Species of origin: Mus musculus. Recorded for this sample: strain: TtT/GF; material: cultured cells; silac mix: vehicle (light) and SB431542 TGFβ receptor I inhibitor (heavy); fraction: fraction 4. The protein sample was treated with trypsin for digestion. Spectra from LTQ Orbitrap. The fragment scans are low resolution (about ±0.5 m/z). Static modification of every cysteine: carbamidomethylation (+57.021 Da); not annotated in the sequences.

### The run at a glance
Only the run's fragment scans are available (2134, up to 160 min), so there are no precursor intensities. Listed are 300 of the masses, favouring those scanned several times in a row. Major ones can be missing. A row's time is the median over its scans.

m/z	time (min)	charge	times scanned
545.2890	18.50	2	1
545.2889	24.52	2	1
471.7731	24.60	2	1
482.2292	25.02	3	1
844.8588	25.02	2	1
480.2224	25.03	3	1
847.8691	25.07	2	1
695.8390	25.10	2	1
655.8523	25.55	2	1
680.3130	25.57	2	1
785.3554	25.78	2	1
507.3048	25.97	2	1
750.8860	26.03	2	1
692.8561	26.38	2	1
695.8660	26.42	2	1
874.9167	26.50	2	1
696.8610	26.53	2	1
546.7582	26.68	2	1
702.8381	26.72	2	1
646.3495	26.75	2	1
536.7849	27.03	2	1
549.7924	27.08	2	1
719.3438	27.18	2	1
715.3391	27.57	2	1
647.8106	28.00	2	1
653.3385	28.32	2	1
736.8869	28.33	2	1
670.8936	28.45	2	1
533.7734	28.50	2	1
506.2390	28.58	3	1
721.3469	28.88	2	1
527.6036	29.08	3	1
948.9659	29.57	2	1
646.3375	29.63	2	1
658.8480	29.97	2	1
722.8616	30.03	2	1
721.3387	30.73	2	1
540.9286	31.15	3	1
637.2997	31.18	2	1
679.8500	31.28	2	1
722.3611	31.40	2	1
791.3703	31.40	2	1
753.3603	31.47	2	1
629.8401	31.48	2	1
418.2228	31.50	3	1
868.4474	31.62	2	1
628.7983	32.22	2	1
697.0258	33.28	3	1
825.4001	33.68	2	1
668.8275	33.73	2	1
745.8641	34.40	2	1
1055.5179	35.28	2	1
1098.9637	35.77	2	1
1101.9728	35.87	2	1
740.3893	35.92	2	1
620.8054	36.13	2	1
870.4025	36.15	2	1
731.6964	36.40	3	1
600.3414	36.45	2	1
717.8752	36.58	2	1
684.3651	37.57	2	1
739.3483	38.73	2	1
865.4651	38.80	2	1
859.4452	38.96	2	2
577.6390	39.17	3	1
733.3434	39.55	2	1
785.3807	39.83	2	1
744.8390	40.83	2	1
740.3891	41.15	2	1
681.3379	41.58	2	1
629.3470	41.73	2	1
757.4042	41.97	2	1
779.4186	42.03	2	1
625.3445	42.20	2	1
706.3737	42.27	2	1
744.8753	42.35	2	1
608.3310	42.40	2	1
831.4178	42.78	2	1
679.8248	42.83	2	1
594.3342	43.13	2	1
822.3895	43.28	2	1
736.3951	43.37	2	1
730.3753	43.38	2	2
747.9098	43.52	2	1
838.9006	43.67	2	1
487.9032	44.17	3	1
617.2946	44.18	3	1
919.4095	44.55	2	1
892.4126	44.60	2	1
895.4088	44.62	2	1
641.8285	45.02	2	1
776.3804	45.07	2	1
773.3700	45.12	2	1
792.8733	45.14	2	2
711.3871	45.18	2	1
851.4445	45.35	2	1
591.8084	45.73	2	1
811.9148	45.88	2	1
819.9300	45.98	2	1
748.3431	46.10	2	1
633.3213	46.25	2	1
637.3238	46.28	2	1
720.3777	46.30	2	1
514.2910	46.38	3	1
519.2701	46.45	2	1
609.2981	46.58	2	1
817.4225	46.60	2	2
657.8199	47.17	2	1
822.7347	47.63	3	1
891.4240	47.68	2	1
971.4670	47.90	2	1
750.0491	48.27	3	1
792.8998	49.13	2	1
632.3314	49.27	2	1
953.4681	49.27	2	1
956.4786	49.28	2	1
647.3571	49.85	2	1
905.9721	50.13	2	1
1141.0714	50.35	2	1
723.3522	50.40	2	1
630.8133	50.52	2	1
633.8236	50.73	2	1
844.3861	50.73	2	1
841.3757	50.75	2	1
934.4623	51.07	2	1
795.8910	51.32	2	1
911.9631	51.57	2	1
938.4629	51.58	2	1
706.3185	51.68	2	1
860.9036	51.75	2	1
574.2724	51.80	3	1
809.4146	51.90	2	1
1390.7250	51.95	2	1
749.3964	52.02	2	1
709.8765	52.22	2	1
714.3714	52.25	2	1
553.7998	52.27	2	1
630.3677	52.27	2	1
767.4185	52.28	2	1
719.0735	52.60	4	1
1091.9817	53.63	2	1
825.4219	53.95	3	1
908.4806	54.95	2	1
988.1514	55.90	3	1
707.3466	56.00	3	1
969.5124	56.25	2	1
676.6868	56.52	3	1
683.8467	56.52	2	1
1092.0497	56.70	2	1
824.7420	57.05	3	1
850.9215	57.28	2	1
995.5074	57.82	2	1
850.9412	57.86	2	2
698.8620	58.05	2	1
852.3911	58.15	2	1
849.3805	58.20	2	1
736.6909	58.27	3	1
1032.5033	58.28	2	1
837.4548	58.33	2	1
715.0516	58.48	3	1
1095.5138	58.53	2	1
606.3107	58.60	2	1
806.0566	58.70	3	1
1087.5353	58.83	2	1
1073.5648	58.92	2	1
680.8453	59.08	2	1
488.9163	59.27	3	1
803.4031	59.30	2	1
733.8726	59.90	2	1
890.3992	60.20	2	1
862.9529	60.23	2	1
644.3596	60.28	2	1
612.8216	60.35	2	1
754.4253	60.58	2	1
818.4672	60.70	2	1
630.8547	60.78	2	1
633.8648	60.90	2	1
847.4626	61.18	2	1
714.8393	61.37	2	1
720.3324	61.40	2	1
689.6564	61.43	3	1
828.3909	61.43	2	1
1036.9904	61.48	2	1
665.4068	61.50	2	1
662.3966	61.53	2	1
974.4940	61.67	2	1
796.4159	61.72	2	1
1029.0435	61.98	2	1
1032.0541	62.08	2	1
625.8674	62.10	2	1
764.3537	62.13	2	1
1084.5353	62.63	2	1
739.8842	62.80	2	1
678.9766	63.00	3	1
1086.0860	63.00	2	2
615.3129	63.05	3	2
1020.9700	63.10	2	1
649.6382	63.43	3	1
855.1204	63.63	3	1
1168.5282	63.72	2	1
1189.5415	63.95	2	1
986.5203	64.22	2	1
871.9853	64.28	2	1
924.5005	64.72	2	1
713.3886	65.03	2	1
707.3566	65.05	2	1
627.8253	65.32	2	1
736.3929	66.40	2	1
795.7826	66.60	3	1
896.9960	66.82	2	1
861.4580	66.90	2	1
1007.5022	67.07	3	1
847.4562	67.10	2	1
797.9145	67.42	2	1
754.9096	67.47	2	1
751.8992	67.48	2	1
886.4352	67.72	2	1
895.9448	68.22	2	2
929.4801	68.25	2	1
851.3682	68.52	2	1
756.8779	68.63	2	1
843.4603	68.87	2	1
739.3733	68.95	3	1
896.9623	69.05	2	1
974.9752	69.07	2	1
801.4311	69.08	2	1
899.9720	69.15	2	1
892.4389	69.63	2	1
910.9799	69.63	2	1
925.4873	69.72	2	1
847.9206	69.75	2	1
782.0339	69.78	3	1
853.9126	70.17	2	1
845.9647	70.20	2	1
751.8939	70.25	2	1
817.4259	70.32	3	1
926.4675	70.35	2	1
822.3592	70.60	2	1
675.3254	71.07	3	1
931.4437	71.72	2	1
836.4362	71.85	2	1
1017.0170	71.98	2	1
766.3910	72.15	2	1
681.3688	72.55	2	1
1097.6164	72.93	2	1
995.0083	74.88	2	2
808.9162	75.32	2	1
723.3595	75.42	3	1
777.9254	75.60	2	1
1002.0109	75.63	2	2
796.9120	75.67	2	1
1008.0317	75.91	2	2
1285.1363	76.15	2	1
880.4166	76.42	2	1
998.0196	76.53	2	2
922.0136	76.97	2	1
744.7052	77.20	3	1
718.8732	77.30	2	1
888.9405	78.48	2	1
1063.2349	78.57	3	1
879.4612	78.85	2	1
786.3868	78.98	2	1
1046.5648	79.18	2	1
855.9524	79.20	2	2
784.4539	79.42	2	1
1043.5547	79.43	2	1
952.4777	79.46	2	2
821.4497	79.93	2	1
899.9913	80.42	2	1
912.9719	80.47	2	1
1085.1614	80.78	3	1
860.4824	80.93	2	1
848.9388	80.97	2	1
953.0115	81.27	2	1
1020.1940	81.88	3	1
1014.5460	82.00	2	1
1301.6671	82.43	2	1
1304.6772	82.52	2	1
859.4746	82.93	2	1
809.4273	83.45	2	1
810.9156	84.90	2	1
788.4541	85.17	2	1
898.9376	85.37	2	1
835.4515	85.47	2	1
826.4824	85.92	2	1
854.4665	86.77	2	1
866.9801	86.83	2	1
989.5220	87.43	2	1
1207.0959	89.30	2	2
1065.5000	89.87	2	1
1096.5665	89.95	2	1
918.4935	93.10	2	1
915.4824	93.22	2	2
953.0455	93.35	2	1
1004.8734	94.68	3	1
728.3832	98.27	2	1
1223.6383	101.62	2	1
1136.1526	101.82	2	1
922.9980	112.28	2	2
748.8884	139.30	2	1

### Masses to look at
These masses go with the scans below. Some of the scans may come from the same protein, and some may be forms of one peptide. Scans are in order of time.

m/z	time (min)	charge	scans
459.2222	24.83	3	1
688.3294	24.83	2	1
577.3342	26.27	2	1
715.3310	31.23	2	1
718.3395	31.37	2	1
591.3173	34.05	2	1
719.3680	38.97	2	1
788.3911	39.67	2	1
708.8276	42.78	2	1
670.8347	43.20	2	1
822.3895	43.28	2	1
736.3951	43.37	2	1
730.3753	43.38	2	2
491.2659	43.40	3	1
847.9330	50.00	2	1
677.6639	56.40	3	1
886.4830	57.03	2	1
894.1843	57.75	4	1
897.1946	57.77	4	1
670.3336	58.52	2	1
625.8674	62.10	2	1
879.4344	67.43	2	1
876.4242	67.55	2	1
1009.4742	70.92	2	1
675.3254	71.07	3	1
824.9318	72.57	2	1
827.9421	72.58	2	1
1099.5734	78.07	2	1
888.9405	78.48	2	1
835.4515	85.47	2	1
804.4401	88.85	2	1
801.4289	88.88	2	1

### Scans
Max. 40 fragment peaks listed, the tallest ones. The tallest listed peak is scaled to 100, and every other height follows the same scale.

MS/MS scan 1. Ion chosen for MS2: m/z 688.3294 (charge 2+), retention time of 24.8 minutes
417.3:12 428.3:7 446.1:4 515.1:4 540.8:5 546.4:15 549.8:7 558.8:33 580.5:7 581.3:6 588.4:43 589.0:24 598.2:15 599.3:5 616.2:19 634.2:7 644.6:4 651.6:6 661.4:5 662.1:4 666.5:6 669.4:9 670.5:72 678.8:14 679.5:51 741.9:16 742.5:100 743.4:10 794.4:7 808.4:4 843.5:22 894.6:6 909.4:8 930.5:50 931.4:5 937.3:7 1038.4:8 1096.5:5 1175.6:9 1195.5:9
Peak identities: 417.3 y3; 428.3 b5-H2O; 446.1 b5; 515.1 b6-H2O; 546.4 y4; 558.8 y10++; 598.2 b12++; 616.2 b7-H2O or y11++; 634.2 b7; 679.5 precursor-H2O++; 742.5 y6; 743.4 y6 13C; 843.5 y7; 930.5 y8; 1096.5 b11; 1195.5 b12
Candidate sequences:
#1 SGDGESTPVEHVR[Label:13C(6)] 99%
Source protein: Cytoplasmic FMR1-interacting protein 1 (Cyfip1, Q7TMB8)

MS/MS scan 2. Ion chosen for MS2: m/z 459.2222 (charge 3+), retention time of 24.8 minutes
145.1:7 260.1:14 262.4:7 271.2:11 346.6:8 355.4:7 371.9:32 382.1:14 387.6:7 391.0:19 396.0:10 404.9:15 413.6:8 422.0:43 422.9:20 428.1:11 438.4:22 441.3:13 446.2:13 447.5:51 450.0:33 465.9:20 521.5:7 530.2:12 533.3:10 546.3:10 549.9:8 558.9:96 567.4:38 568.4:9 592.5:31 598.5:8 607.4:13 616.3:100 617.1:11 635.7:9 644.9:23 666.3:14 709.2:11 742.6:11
The same neutral mass as scan 1, at another charge and at about the same time. Shared peaks include scan 1's b5, b12++, y4, y6 and y10++.
Peak identities: 145.1 b2; 260.1 b3; 262.4 y2-H2O; 371.9 y6++; 422.0 y7++; 428.1 b5-H2O; 446.2 b5; 465.9 y8++; 521.5 y9-H2O++; 530.2 y9++; 533.3 b6; 546.3 y4; 549.9 y10-H2O++; 558.9 y10++; 598.5 b12++; 616.3 y11++; 644.9 y12++; 742.6 y6
Candidate sequences:
#1 SGDGESTPVEHVR[Label:13C(6)] 99%
Source protein: Cytoplasmic FMR1-interacting protein 1 (Cyfip1, Q7TMB8)

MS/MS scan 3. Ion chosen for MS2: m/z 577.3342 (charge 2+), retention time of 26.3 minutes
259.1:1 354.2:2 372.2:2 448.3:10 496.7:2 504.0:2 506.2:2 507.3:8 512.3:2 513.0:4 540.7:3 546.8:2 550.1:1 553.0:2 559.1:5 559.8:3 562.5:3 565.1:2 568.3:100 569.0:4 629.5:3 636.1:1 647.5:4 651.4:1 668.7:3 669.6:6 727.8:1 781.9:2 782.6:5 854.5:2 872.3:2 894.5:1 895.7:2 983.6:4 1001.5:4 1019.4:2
Peak identities: 448.3 y7++; 504.0 y8-H2O++; 507.3 y4; 513.0 y8++; 568.3 precursor-H2O++; 629.5 b5-H2O; 647.5 b5; 669.6 y5; 782.6 y6; 895.7 y7; 983.6 b8-H2O; 1001.5 b8
Candidate sequences:
#1 EELLR[Label:13C(6)]PQEK[Label:13C(6)] 99%
Source protein: Na(+)/H(+) exchange regulatory cofactor NHE-RF1 (Nherf1, P70441)

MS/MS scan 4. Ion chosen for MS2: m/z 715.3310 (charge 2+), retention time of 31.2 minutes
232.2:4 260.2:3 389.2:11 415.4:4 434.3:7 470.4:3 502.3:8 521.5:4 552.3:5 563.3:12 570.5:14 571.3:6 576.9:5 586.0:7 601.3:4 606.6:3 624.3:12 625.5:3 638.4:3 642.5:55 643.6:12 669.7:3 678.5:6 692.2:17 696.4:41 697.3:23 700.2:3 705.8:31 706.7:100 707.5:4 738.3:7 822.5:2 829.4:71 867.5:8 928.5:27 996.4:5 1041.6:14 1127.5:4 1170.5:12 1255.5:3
Peak identities: 232.2 a2; 260.2 b2; 389.2 b3; 415.4 y6++; 434.3 y3; 502.3 b4; 521.5 y8++; 563.3 y4; 576.9 y9-H2O++; 586.0 y9++; 601.3 b5; 692.2 y5; 706.7 precursor-H2O++; 738.3 b6; 829.4 y6; 867.5 b7; 928.5 y7; 996.4 b8; 1041.6 y8; 1127.5 b9; 1170.5 y9; 1255.5 b10
Candidate sequences:
#1 CVELVHEEMQR 99%
Source protein: Dynamin-1-like protein (Dnm1l, Q8K1M6)

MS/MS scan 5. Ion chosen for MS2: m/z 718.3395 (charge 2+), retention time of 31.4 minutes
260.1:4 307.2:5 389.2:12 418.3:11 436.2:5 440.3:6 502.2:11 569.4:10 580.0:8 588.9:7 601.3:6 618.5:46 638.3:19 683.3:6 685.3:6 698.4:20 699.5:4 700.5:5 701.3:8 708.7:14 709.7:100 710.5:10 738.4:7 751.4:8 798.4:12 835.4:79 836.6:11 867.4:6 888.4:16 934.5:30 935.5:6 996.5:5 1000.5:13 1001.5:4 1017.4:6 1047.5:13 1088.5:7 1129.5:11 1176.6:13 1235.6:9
Compared with scan 4, the neutral mass is about 6.02 Da heavier. Shared peaks include that scan's b2, b3, b4, b5, b6, b7 and b8. Shifted by that mass, divided by the ion's charge: scan 4's y3 to 440.3, y4 to 569.4, y5 to 698.4, y6 to 835.4, y6++ to 418.3.
Peak identities: 260.1 b2; 389.2 b3; 418.3 y6++; 440.3 y3; 502.2 b4; 569.4 y4; 580.0 y9-H2O++; 588.9 y9++; 601.3 b5; 638.3 y10++; 698.4 y5; 699.5 y5 13C; 709.7 precursor-H2O++; 738.4 b6; 835.4 y6; 836.6 y6 13C; 867.4 b7; 934.5 y7; 935.5 y7 13C; 996.5 b8; 1047.5 y8; 1176.6 y9
Candidate sequences:
#1 CVELVHEEMQR[Label:13C(6)] 99%
Source protein: Dynamin-1-like protein (Dnm1l, Q8K1M6)

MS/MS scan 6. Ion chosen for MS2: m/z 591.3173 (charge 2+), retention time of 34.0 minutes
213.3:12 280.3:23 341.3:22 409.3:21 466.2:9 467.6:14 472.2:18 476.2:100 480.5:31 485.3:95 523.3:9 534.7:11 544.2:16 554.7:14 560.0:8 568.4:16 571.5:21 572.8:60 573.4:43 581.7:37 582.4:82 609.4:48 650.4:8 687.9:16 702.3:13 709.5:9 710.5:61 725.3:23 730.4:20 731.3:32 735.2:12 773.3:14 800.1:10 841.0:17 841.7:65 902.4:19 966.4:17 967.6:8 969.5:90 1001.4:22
Peak identities: 213.3 b2; 280.3 y2; 341.3 b3; 409.3 y3; 472.2 b4; 480.5 y4; 485.3 y8++; 573.4 b5; 582.4 precursor-H2O++; 609.4 y5; 702.3 b6; 710.5 y6; 773.3 b7; 841.7 y7; 902.4 b8; 969.5 y8; 1001.4 b9
Candidate sequences:
#1 IVQMTEAEVR[Label:13C(6)] 99%
Source protein: Serine/threonine-protein phosphatase PP1-beta catalytic subunit (Ppp1cb, P62141)

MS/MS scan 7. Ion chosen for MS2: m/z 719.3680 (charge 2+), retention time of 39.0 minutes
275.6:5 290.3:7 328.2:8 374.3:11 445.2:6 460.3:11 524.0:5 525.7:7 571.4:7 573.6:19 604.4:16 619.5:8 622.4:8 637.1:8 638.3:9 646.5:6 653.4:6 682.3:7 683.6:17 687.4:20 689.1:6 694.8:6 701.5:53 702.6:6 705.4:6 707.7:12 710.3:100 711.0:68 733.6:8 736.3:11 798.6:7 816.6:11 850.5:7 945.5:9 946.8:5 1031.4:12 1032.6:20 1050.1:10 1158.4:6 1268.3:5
Peak identities: 290.3 y2; 460.3 y4; 571.4 y5-NH3; 573.6 y10++; 604.4 b5-H2O; 622.4 b5; 687.4 y6; 710.3 precursor-H2O++; 798.6 y7-H2O; 816.6 y7; 850.5 b7; 945.5 y8; 1031.4 b9-H2O; 1032.6 y9
Candidate sequences:
#1 EYLSEEVQAVHK[Label:13C(6)] 99%
Source protein: Ubiquitin carboxyl-terminal hydrolase 39 (Usp39, Q3TIX9)

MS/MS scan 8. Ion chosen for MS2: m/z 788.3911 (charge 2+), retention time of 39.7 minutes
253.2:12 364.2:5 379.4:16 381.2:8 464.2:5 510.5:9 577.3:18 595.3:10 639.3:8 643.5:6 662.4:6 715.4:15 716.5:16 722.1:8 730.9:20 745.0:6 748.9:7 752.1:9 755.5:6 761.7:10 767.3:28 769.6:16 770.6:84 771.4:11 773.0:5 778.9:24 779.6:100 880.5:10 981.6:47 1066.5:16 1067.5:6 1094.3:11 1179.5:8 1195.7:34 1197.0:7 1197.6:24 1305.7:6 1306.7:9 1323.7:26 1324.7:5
Peak identities: 253.2 b2; 364.2 b3-NH3; 379.4 y3; 381.2 b3; 464.2 b4-H2O; 510.5 y4; 577.3 b5-H2O; 595.3 b5; 639.3 y5; 662.4 y11++; 722.1 y12-H2O++; 730.9 y12++; 767.3 y6; 779.6 precursor-H2O++; 880.5 y7; 981.6 y8; 1066.5 b9; 1067.5 b9 13C; 1179.5 b10-H2O; 1195.7 y10; 1197.6 b10; 1305.7 y11-H2O; 1306.7 y11-NH3; 1323.7 y11; 1324.7 y11 13C
Candidate sequences:
#1 DHQTITIQEMPEK[Label:13C(6)] 99%
Source protein: DNA replication licensing factor MCM3 (Mcm3, P25206)

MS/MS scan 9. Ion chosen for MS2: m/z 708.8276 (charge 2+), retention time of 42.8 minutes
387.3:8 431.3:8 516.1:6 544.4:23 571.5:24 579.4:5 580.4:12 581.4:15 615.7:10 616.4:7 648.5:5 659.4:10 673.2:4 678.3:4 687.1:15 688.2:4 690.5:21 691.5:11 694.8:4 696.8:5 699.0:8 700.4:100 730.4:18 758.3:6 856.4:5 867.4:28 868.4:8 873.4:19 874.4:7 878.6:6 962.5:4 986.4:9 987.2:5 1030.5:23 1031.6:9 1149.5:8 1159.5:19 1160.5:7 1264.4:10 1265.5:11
Peak identities: 387.3 b3; 431.3 y3; 544.4 y4; 571.5 y9-H2O++; 580.4 y9++; 615.7 y10++; 659.4 y5; 687.1 b5; 688.2 b5 13C; 730.4 y6; 758.3 b6; 856.4 b7-NH3; 867.4 y7; 868.4 y7 13C; 873.4 b7; 874.4 b7 13C; 986.4 b8; 1030.5 y8; 1031.6 y8 13C; 1149.5 b9; 1159.5 y9; 1160.5 y9 13C; 1264.4 b10
Candidate sequences:
#1 WAEYHADIYDK[Label:13C(6)] 99%
Source protein: 14 kDa phosphohistidine phosphatase (Phpt1, Q9DAK9)

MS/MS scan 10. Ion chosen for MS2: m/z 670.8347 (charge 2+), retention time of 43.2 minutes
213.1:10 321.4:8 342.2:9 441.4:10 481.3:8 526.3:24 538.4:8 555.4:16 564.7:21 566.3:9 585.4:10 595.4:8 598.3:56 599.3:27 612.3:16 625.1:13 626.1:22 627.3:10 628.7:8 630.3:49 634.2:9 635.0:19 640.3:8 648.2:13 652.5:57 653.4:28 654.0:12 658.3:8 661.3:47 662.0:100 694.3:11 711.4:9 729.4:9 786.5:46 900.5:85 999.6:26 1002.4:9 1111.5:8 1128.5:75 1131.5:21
Peak identities: 213.1 b2; 321.4 y3-H2O; 342.2 b3; 441.4 b4; 538.4 b5-NH3; 555.4 b5; 564.7 y10++; 595.4 b6-NH3; 612.3 b6 or y5-H2O; 630.3 y5; 662.0 precursor-H2O++; 694.3 b7-NH3; 711.4 b7; 729.4 y6; 786.5 y7; 900.5 y8; 999.6 y9; 1002.4 b9; 1111.5 y10-NH3; 1128.5 y10; 1131.5 b10
Candidate sequences:
#1 IVEVNGVCMEGK[Label:13C(6)] 99%
Source protein: Na(+)/H(+) exchange regulatory cofactor NHE-RF1 (Nherf1, P70441)

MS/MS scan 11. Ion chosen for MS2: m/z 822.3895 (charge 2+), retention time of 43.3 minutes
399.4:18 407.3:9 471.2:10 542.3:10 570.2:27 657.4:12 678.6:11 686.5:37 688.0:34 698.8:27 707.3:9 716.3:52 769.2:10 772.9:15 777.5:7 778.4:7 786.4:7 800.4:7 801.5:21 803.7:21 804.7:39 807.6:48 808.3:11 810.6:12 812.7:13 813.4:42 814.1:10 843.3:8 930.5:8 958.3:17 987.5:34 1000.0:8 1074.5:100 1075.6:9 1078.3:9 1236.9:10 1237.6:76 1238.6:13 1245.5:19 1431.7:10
Peak identities: 399.4 y3; 407.3 b4; 542.3 a5; 570.2 b5; 657.4 b6; 686.5 y6; 688.0 y12++; 716.3 y13++; 772.9 y14++; 801.5 y7; 813.4 precursor-H2O++; 843.3 b8; 930.5 y8; 958.3 b9; 987.5 y9; 1074.5 y10; 1075.6 y10 13C; 1237.6 y11; 1238.6 y11 13C; 1245.5 b12; 1431.7 y13
Candidate sequences:
#1 VIGHYSGEDATDAFR[Label:13C(6)] 99%
Source protein: Acyl-CoA 6-desaturase (Fads2, Q9Z0R9)

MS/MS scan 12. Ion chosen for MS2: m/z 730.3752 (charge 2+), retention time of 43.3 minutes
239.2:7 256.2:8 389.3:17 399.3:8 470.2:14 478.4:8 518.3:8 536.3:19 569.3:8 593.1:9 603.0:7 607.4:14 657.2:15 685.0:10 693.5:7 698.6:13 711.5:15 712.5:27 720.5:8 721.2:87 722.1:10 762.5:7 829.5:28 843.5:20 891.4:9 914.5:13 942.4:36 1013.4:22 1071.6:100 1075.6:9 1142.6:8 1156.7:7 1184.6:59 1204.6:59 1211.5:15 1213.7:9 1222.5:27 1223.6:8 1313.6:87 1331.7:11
Peak identities: 239.2 b2-NH3; 256.2 b2; 389.3 y3; 518.3 y4; 536.3 b9++; 569.3 b5; 603.0 y10++; 721.2 precursor-H2O++; 762.5 y6; 829.5 b7; 891.4 y7; 914.5 a8; 942.4 b8; 1071.6 b9; 1156.7 a10; 1184.6 b10; 1204.6 y10; 1313.6 b11
Candidate sequences:
#1 VRPSEEMIELEK 99%
Source protein: PALM2-AKAP2 fusion protein (Pakap, O54931)

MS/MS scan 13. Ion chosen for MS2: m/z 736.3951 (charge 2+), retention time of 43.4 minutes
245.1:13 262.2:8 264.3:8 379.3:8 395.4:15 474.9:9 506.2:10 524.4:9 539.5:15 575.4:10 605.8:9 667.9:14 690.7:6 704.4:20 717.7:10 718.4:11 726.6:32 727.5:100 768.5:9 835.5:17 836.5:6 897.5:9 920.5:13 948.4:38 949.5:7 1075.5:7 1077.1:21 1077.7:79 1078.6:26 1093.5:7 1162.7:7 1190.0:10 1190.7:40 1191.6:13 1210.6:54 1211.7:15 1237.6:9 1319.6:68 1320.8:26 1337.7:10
Peak identities: 245.1 b2-NH3; 262.2 b2; 264.3 y2-H2O; 395.4 y3; 474.9 b8++; 506.2 y4-H2O; 524.4 y4; 539.5 b9++; 575.4 b5; 605.8 y10++; 704.4 b6; 727.5 precursor-H2O++; 768.5 y6; 835.5 b7; 836.5 b7 13C; 897.5 y7; 920.5 a8; 948.4 b8; 949.5 b8 13C; 1077.7 b9; 1078.6 b9 13C; 1162.7 a10; 1190.7 b10; 1191.6 b10 13C; 1210.6 y10; 1211.7 y10 13C; 1319.6 b11; 1320.8 b11 13C
Candidate sequences:
#1 VR[Label:13C(6)]PSEEMIELEK[Label:13C(6)] 99%
Source protein: PALM2-AKAP2 fusion protein (Pakap, O54931)

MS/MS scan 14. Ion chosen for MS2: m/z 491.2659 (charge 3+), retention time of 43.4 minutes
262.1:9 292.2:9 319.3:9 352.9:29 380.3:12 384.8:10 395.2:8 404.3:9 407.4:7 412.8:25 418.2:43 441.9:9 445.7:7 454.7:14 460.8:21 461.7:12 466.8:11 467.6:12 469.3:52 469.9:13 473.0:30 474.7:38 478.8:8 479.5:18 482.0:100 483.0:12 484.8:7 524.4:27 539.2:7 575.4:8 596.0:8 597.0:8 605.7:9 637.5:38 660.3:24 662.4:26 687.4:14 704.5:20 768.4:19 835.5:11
The same neutral mass as scan 13, at another charge and at about the same time. The peaks in common include scan 13's b5, b6, b7, b8++, b9++, y3, y4 and y6.
Peak identities: 319.3 y5++; 352.9 b6++; 384.8 y6++; 395.2 y3; 418.2 b7++; 474.7 b8++; 524.4 y4; 539.2 b9++; 575.4 b5; 596.0 b10++; 597.0 y10-H2O++; 637.5 y5; 660.3 b11++; 704.5 b6; 768.4 y6; 835.5 b7
Candidate sequences:
#1 VR[Label:13C(6)]PSEEMIELEK[Label:13C(6)] 99%
Source protein: PALM2-AKAP2 fusion protein (Pakap, O54931)

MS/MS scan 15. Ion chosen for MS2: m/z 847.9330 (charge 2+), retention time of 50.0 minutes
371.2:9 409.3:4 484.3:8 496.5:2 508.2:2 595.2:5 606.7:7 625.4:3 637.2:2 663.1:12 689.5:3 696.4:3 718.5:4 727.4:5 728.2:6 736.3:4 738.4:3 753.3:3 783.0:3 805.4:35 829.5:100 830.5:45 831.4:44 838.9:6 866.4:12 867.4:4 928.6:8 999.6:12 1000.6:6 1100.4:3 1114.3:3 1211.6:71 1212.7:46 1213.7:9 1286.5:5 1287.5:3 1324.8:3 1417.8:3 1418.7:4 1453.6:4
Peak identities: 371.2 b3; 409.3 y3; 484.3 b4; 595.2 y5; 663.1 y12++; 696.4 b6; 727.4 y13++; 829.5 y7; 830.5 y7 13C; 838.9 precursor-H2O++; 866.4 b8; 867.4 b8 13C; 928.6 y8; 999.6 y9; 1000.6 y9 13C; 1100.4 b10; 1211.6 y11; 1212.7 y11 13C; 1286.5 b12; 1287.5 b12 13C; 1324.8 y12; 1417.8 b13; 1453.6 y13
Candidate sequences:
#1 LQELPDAVPHGEMPR[Label:13C(6)] 99%
Source protein: DNA replication licensing factor MCM5 (Mcm5, P49718)

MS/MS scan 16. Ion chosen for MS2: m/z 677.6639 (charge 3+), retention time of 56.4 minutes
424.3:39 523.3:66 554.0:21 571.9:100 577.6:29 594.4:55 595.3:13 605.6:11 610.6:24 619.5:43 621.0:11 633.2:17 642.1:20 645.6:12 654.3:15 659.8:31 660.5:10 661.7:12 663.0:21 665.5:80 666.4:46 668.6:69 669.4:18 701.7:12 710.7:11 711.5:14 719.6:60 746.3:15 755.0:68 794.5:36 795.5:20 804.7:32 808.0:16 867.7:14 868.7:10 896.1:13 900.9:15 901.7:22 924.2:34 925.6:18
Peak identities: 424.3 y3; 523.3 y4; 554.0 b9++; 594.4 y5; 595.3 y5 13C; 619.5 b10++; 665.5 y6; 666.4 y6 13C; 719.6 b12++; 755.0 b13++; 794.5 y7; 795.5 y7 13C; 804.7 b14++; 867.7 y14++; 924.2 y15++
Candidate sequences:
#1 LALEQHNWNMEAAVQDR[Label:13C(6)] 99%
Source protein: FAS-associated factor 2 (Faf2, Q3TDN2)

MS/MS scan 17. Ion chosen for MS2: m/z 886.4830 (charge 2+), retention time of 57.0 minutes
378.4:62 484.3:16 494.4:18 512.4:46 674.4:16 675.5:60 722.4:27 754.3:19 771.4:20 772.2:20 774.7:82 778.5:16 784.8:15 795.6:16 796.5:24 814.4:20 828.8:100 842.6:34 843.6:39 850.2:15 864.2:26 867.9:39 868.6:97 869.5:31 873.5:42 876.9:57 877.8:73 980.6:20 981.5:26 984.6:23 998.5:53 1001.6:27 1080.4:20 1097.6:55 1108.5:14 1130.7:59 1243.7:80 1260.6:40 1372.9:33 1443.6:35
Peak identities: 378.4 y3; 494.4 y4-H2O; 512.4 y4; 675.5 y5; 722.4 y12++; 754.3 b7-NH3; 771.4 b7; 774.7 y6; 873.5 y7; 877.8 precursor-H2O++; 981.5 b9-NH3; 984.6 y8-NH3; 998.5 b9; 1001.6 y8; 1097.6 b10; 1130.7 y9; 1243.7 y10; 1260.6 b11; 1372.9 y11
Candidate sequences:
#1 DNVAELEQVVYK[Label:13C(6)]PQK[Label:13C(6)] 99%
Source protein: Antiviral innate immune response receptor RIG-I (Rigi, Q6Q899)

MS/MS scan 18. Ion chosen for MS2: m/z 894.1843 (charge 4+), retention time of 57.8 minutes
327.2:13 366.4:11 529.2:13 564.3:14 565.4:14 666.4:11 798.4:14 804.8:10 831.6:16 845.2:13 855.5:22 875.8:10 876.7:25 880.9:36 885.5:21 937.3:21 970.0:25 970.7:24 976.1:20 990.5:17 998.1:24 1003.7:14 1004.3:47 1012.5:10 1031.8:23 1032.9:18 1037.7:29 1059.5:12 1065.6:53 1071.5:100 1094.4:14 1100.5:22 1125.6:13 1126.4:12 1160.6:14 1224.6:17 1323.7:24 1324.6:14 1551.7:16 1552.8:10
Peak identities: 564.3 b11++; 565.4 y5; 666.4 y6; 831.6 b24+++; 855.5 b8; 880.9 y8; 937.3 b27+++; 976.1 b18++; 998.1 y29+++ or b29-H2O+++; 1037.7 y20++ or b30+++; 1065.6 y10-NH3 or b31-H2O+++; 1071.5 b31+++; 1100.5 b32+++; 1224.6 y23++
Candidate sequences:
#1 TERPVNSAALSPNYDHVVLGGGQEAMDVTTTSTR 90%
Source protein: Eukaryotic translation initiation factor 3 subunit I (Eif3i, Q9QZD9)

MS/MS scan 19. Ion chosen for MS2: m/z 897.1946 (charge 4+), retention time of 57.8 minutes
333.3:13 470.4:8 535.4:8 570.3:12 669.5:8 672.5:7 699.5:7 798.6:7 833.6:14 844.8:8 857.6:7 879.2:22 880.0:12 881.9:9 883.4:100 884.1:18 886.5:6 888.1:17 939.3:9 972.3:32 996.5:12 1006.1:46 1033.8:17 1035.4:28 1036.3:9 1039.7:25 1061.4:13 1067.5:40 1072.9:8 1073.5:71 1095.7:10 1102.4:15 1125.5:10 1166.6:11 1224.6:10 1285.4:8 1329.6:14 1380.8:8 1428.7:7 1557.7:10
Peak identities: 470.4 y4; 833.6 b24+++; 886.5 y8; 939.3 b27+++; 972.3 b28+++; 1006.1 b29+++; 1035.4 b19++; 1039.7 b30+++; 1073.5 b31+++; 1102.4 b32+++; 1285.4 b25++
Candidate sequences:
#1 TER[Label:13C(6)]PVNSAALSPNYDHVVLGGGQEAMDVTTTSTR[Label:13C(6)] 80%
Source protein: Eukaryotic translation initiation factor 3 subunit I (Eif3i, Q9QZD9), if the peptide is right

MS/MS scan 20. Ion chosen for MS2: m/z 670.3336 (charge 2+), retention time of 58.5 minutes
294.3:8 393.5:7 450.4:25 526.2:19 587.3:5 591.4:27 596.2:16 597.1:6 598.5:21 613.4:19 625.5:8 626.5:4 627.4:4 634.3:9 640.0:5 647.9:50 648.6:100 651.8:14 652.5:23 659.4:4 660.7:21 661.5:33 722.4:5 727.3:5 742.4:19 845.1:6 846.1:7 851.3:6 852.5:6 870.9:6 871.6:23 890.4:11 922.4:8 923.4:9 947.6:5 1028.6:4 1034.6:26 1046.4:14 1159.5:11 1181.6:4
Peak identities: 294.3 y2; 393.5 y3; 450.4 y4; 591.4 y9++; 598.5 b5; 613.4 y5; 661.5 precursor-H2O++; 727.3 b6; 742.4 y6; 871.6 y7; 890.4 b7; 947.6 b8; 1028.6 b9-H2O; 1034.6 y8; 1046.4 b9; 1159.5 b10; 1181.6 y9
Candidate sequences:
#1 ASFYEEYGVIR[Label:13C(6)] 99%
Source protein: GDH/6PGL endoplasmic bifunctional protein (H6pd, Q8CFX1)

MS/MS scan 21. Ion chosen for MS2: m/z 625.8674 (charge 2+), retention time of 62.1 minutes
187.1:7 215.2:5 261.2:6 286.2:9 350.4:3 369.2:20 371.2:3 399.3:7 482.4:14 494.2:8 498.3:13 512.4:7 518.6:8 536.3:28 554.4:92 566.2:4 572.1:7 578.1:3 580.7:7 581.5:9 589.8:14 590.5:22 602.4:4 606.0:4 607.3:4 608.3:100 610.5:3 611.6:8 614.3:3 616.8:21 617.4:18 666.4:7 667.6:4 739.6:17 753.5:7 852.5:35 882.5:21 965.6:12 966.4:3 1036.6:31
Peak identities: 187.1 a2; 215.2 b2; 286.2 b3; 369.2 y3; 371.2 a4; 399.3 b4; 494.2 b5-H2O; 498.3 y4; 512.4 b5; 616.8 precursor-H2O++; 739.6 y6; 753.5 b7; 852.5 y7; 882.5 b8; 965.6 y8; 966.4 y8 13C; 1036.6 y9
Candidate sequences:
#1 TLAILQIESEK[Label:13C(6)] 99%
Source protein: NADH dehydrogenase [ubiquinone] 1 beta subcomplex subunit 5, mitochondrial (Ndufb5, Q9CQH3)

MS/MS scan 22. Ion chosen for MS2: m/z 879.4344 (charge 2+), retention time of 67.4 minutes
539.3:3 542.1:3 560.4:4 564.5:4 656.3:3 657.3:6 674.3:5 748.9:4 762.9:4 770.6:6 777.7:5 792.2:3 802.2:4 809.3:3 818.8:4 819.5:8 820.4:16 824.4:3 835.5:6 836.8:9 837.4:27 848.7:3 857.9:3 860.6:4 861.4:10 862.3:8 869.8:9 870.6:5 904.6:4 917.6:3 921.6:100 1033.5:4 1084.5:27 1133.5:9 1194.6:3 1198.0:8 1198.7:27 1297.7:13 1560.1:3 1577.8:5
Peak identities: 560.4 b5; 564.5 y5; 656.3 b6-H2O; 657.3 b6-NH3; 674.3 b6; 770.6 y13++; 819.5 b7-H2O; 820.4 b7-NH3; 824.4 y7; 837.4 b7; 904.6 y8-NH3; 917.6 b8-NH3; 921.6 y8; 1084.5 y9; 1194.6 b10; 1198.7 y10; 1297.7 y11; 1577.8 b14
Candidate sequences:
#1 SMLEVNYPMENGIVR[Label:13C(6)] 99%
Source protein: Actin-related protein 2 (Actr2, P61161)

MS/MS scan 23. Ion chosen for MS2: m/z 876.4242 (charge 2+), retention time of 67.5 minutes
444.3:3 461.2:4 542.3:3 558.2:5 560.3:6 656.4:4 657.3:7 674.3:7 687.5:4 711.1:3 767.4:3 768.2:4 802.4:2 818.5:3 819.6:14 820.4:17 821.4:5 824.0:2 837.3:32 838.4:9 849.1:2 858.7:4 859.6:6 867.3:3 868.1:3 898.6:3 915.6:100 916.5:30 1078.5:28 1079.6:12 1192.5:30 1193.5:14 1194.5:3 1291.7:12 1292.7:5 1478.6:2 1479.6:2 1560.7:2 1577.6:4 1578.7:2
Compared with scan 22, the neutral mass is about 6.02 Da lighter. Recurring here: scan 22's b5, b6, b7 and b14. Moved by the same mass: scan 22's y5 to 558.2, y7 to 818.5, y8 to 915.6, y9 to 1078.5, y10 to 1192.5.
Peak identities: 444.3 y4; 461.2 b4; 542.3 b5-H2O; 558.2 y5; 560.3 b5; 656.4 b6-H2O; 657.3 b6-NH3; 674.3 b6; 687.5 y6; 767.4 y13++; 818.5 y7; 819.6 b7-H2O; 820.4 b7-NH3; 821.4 b7-NH3 13C; 837.3 b7; 838.4 b7 13C; 867.3 precursor-H2O++; 915.6 y8; 916.5 y8 13C; 1078.5 y9; 1079.6 y9 13C; 1192.5 y10; 1193.5 y10 13C; 1291.7 y11; 1292.7 y11 13C; 1478.6 b13; 1479.6 b13 13C; 1560.7 b14-NH3; 1577.6 b14; 1578.7 b14 13C
Candidate sequences:
#1 SMLEVNYPMENGIVR 99%
Source protein: Actin-related protein 2 (Actr2, P61161)

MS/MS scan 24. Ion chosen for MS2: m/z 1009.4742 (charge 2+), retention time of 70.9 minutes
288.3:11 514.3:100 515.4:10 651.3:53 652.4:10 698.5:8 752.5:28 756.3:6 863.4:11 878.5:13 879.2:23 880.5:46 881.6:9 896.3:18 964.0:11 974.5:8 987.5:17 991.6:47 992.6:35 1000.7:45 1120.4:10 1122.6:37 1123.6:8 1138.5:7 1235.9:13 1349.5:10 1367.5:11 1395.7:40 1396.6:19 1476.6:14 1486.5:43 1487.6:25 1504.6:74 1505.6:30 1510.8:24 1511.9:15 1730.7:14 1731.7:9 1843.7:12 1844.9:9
Peak identities: 288.3 y2; 514.3 y4; 515.4 y4 13C; 651.3 y5; 652.4 y5 13C; 698.5 y11++; 752.5 y6; 756.3 y12++; 863.4 y7-NH3; 878.5 b7-H2O; 879.2 y14++; 880.5 y7; 881.6 y7 13C; 896.3 b7; 1000.7 precursor-H2O++; 1120.4 b9-H2O; 1122.6 y9; 1123.6 y9 13C; 1138.5 b9; 1349.5 b11-H2O; 1367.5 b11; 1395.7 y11; 1396.6 y11 13C; 1504.6 b12; 1505.6 b12 13C; 1510.8 y12; 1511.9 y12 13C; 1730.7 b14; 1731.7 b14 13C; 1843.7 b15; 1844.9 b15 13C
Candidate sequences:
#1 TCFVDCLIEQTHPEIR 99%
Source protein: 116 kDa U5 small nuclear ribonucleoprotein component (Eftud2, O08810)

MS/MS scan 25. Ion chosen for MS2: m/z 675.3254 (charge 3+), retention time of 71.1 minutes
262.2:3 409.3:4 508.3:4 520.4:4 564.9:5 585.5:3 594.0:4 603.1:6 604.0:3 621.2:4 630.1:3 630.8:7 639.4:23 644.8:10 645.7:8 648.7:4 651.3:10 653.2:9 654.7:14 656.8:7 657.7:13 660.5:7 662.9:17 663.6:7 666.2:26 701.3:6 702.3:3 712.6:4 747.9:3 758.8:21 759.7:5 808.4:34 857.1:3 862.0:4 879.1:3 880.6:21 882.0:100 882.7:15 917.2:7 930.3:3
Relative to scan 24, this peptide measures about 6.02 Da heavier. Shifted by that mass, divided by the ion's charge: scan 24's y4 to 520.4, y5 to 657.7, y11++ to 701.3, y12++ to 758.8, y14++ to 882.0.
Peak identities: 262.2 b2; 409.3 b3; 520.4 y4; 564.9 y9++; 639.4 y5-H2O; 657.7 y5; 701.3 y11++; 758.8 y12++; 808.4 y13++; 882.0 y14++
Candidate sequences:
#1 TCFVDCLIEQTHPEIR[Label:13C(6)] 99%
Source protein: 116 kDa U5 small nuclear ribonucleoprotein component (Eftud2, O08810)

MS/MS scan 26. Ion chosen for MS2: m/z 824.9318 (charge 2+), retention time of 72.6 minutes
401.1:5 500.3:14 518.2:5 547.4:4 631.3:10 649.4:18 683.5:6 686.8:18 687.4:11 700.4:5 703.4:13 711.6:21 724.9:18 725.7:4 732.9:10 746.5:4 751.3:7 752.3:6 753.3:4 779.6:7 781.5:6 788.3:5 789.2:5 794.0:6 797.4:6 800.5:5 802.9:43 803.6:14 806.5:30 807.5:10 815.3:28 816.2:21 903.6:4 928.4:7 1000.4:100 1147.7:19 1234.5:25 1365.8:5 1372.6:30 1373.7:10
Peak identities: 401.1 y4-NH3; 547.4 y5; 631.3 b6-H2O; 649.4 b6; 683.5 y13++; 703.4 y7; 732.9 y14++; 746.5 b7; 903.6 y9; 928.4 b9-H2O; 1000.4 y10; 1147.7 y11; 1234.5 y12; 1365.8 y13
Candidate sequences:
#1 IAVMSFPAEGVESAIK 99%
Source protein: Cyclin-G-associated kinase (Gak, Q99KY4)

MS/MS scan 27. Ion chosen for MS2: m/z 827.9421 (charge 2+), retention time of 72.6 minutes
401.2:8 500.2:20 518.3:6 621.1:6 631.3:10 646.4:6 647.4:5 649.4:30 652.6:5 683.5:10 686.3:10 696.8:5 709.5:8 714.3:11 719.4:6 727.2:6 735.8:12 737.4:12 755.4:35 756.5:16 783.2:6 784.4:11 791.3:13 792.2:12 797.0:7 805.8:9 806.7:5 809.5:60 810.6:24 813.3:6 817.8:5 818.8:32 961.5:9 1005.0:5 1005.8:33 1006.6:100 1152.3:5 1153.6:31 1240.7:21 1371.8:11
Against scan 26, this peptide measures about 6.02 Da heavier. The peaks in common include that scan's b6. Shifted by that mass: that scan's y7 to 709.5, y10 to 1006.6, y11 to 1153.6, y12 to 1240.7, y13 to 1371.8.
Peak identities: 621.1 y12++; 631.3 b6-H2O; 649.4 b6; 652.6 y6; 686.3 y13++; 709.5 y7; 727.2 y14-H2O++; 735.8 y14++; 818.8 precursor-H2O++; 1006.6 y10; 1153.6 y11; 1240.7 y12; 1371.8 y13
Candidate sequences:
#1 IAVMSFPAEGVESAIK[Label:13C(6)] 99%
Source protein: Cyclin-G-associated kinase (Gak, Q99KY4)

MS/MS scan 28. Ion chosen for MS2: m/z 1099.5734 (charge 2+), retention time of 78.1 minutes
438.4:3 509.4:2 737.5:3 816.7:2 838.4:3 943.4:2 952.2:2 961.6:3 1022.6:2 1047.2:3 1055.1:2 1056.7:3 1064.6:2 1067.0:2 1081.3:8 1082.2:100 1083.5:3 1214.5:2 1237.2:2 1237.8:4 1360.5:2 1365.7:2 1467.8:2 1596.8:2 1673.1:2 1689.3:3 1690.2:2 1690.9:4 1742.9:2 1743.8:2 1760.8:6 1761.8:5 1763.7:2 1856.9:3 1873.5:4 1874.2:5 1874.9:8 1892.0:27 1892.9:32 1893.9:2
Peak identities: 438.4 y4; 509.4 y5; 737.5 y7; 816.7 b7-NH3; 838.4 y8; 943.4 b8-H2O; 961.6 b8; 1237.8 y12; 1365.7 y13; 1690.9 y16-H2O; 1742.9 b16-H2O; 1760.8 b16; 1761.8 b16 13C; 1874.2 b17-H2O; 1874.9 b17-NH3; 1892.0 b17; 1892.9 b17 13C
Candidate sequences:
#1 LQTFLETQSQALTEVAMPGK[Label:13C(6)] 90%
Source protein: Dystonin (Dst, Q91ZU6)

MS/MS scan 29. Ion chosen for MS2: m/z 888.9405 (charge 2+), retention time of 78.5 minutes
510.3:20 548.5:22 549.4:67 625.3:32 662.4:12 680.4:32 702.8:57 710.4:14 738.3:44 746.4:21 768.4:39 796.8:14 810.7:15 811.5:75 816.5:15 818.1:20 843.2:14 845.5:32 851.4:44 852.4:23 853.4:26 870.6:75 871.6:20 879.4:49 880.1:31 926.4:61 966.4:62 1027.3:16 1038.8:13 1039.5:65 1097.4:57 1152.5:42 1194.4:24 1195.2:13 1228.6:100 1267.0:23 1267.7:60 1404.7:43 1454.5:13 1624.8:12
Peak identities: 510.3 b5; 549.4 y5; 625.3 b6; 662.4 y6-H2O; 680.4 y6; 702.8 y12++; 710.4 a7; 738.3 b7; 768.4 y13++; 811.5 y7; 818.1 y14++; 851.4 b8; 852.4 b8 13C; 853.4 y15++; 880.1 precursor-H2O++; 926.4 y8; 966.4 b9; 1039.5 y9; 1097.4 b10; 1152.5 y10; 1228.6 b11; 1267.7 y11; 1404.7 y12; 1624.8 b15
Candidate sequences:
#1 AAVMHDILDMMPEGIK[Label:13C(6)] 99%
Source protein: Pre-mRNA-processing-splicing factor 8 (Prpf8, Q99PV0)

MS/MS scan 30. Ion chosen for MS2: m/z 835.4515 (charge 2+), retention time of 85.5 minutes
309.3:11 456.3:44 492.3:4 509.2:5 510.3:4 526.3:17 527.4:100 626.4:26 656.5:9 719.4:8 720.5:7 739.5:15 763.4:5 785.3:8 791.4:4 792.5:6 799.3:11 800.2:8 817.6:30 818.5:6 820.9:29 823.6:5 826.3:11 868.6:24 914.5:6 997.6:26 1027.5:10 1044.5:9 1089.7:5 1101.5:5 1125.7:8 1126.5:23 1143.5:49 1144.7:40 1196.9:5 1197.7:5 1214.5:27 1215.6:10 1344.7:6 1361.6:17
Peak identities: 309.3 y2; 456.3 y3; 526.3 b5; 527.4 y4; 626.4 y5; 656.5 b6-NH3; 739.5 y6; 785.3 b7-NH3; 826.3 precursor-H2O++; 868.6 y7; 914.5 b8-NH3; 997.6 y8; 1027.5 b9-NH3; 1044.5 b9; 1125.7 b10-H2O; 1126.5 b10-NH3 or y9-H2O; 1143.5 b10; 1214.5 b11; 1344.7 b12-NH3; 1361.6 b12
Candidate sequences:
#1 LLNNAFEELVAFQR[Label:13C(6)] 99%
Source protein: DNA replication licensing factor MCM3 (Mcm3, P25206)

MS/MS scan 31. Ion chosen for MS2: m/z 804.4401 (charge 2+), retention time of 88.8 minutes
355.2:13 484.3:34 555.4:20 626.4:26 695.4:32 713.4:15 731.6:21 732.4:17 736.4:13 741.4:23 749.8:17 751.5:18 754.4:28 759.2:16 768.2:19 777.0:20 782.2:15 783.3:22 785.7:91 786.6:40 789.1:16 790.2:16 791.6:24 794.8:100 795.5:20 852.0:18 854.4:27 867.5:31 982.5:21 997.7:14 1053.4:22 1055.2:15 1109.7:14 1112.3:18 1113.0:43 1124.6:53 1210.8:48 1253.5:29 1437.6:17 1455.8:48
Peak identities: 355.2 y3; 484.3 y4; 555.4 y5 or y10++; 626.4 y6; 713.4 a8; 736.4 y7-H2O; 741.4 b8; 754.4 y7; 854.4 b9; 867.5 y8; 982.5 b10; 1053.4 b11; 1109.7 y10; 1124.6 b12; 1210.8 y11; 1253.5 b13; 1437.6 y14 or b15-H2O; 1455.8 b15
Candidate sequences:
#1 VAGAVTELIQAAEAMK[Label:13C(6)] 99%
Source protein: Talin-2 (Tln2, Q71LX4)

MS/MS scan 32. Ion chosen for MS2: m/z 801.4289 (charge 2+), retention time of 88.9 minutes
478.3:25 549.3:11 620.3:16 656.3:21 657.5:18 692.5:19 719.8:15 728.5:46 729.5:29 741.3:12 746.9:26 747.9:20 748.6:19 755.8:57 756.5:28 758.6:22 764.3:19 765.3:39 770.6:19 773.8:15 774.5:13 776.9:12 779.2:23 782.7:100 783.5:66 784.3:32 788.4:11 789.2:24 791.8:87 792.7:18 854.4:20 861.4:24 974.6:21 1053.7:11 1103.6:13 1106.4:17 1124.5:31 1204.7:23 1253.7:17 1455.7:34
Relative to scan 31, the neutral mass is about 6.02 Da lighter. Recurring here: scan 31's b8, b9, b11, b12, b13 and b15. Shifted by that mass: that scan's y4 to 478.3, y6 to 620.3, y8 to 861.4, y10 to 1103.6, y11 to 1204.7.
Peak identities: 478.3 y4; 549.3 y5; 620.3 y6; 741.3 b8; 854.4 b9; 861.4 y8; 974.6 y9; 1053.7 b11; 1103.6 y10; 1124.5 b12; 1204.7 y11; 1253.7 b13; 1455.7 b15
Candidate sequences:
#1 VAGAVTELIQAAEAMK 99%
Source protein: Talin-2 (Tln2, Q71LX4)

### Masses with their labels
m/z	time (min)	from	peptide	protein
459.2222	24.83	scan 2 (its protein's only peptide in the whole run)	SGDGESTPVEHVR[Label:13C(6)]	Cyfip1 (rests on one peptide)
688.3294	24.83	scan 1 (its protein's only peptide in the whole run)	SGDGESTPVEHVR[Label:13C(6)]	Cyfip1 (rests on one peptide)
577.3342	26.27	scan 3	EELLR[Label:13C(6)]PQEK[Label:13C(6)]	Nherf1
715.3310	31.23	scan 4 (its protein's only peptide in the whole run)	CVELVHEEMQR	Dnm1l (rests on one peptide)
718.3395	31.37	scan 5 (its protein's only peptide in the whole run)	CVELVHEEMQR[Label:13C(6)]	Dnm1l (rests on one peptide)
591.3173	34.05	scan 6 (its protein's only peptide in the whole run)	IVQMTEAEVR[Label:13C(6)]	Ppp1cb (rests on one peptide)
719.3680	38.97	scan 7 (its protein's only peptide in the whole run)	EYLSEEVQAVHK[Label:13C(6)]	Usp39 (rests on one peptide)
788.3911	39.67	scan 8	DHQTITIQEMPEK[Label:13C(6)]	Mcm3
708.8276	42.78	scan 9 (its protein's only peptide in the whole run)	WAEYHADIYDK[Label:13C(6)]	Phpt1 (rests on one peptide)
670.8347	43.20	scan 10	IVEVNGVCMEGK[Label:13C(6)]	Nherf1
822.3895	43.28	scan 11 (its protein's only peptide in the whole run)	VIGHYSGEDATDAFR[Label:13C(6)]	Fads2 (rests on one peptide)
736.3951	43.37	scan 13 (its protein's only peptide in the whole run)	VR[Label:13C(6)]PSEEMIELEK[Label:13C(6)]	Pakap (rests on one peptide)
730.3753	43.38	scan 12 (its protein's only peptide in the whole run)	VRPSEEMIELEK	Pakap (rests on one peptide)
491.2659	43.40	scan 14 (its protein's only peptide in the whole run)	VR[Label:13C(6)]PSEEMIELEK[Label:13C(6)]	Pakap (rests on one peptide)
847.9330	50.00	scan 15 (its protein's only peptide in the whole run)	LQELPDAVPHGEMPR[Label:13C(6)]	Mcm5 (rests on one peptide)
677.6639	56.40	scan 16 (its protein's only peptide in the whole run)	LALEQHNWNMEAAVQDR[Label:13C(6)]	Faf2 (rests on one peptide)
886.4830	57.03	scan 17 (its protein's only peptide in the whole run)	DNVAELEQVVYK[Label:13C(6)]PQK[Label:13C(6)]	Rigi (rests on one peptide)
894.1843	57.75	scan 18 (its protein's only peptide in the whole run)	TERPVNSAALSPNYDHVVLGGGQEAMDVTTTSTR	Eif3i (rests on one peptide)
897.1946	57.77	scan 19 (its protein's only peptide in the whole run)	TER[Label:13C(6)]PVNSAALSPNYDHVVLGGGQEAMDVTTTSTR[Label:13C(6)] (uncertain)	Eif3i, if the peptide is right (rests on one peptide)
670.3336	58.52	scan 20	ASFYEEYGVIR[Label:13C(6)]	H6pd
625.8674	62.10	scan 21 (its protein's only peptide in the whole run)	TLAILQIESEK[Label:13C(6)]	Ndufb5 (rests on one peptide)
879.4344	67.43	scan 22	SMLEVNYPMENGIVR[Label:13C(6)]	Actr2
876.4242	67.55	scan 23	SMLEVNYPMENGIVR	Actr2
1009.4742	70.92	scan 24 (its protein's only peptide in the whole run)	TCFVDCLIEQTHPEIR	Eftud2 (rests on one peptide)
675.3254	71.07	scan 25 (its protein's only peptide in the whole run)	TCFVDCLIEQTHPEIR[Label:13C(6)]	Eftud2 (rests on one peptide)
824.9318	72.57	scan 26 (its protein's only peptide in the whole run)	IAVMSFPAEGVESAIK	Gak (rests on one peptide)
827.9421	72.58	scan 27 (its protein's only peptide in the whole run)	IAVMSFPAEGVESAIK[Label:13C(6)]	Gak (rests on one peptide)
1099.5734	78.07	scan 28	LQTFLETQSQALTEVAMPGK[Label:13C(6)]	Dst
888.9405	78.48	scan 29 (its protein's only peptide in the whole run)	AAVMHDILDMMPEGIK[Label:13C(6)]	Prpf8 (rests on one peptide)
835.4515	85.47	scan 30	LLNNAFEELVAFQR[Label:13C(6)]	Mcm3
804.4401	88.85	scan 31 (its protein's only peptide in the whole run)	VAGAVTELIQAAEAMK[Label:13C(6)]	Tln2 (rests on one peptide)
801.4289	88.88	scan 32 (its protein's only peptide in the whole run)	VAGAVTELIQAAEAMK	Tln2 (rests on one peptide)

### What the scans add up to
- Scans 3 and 10: 2 peptides of Na(+)/H(+) exchange regulatory cofactor NHE-RF1 (Nherf1, P70441). These scans cover residues 108-116 and 194-205 of its 355 residues.
- Scans 8 and 30: 2 peptides of DNA replication licensing factor MCM3 (Mcm3, P25206). These scans cover residues 65-78 and 195-207 of its 812 residues.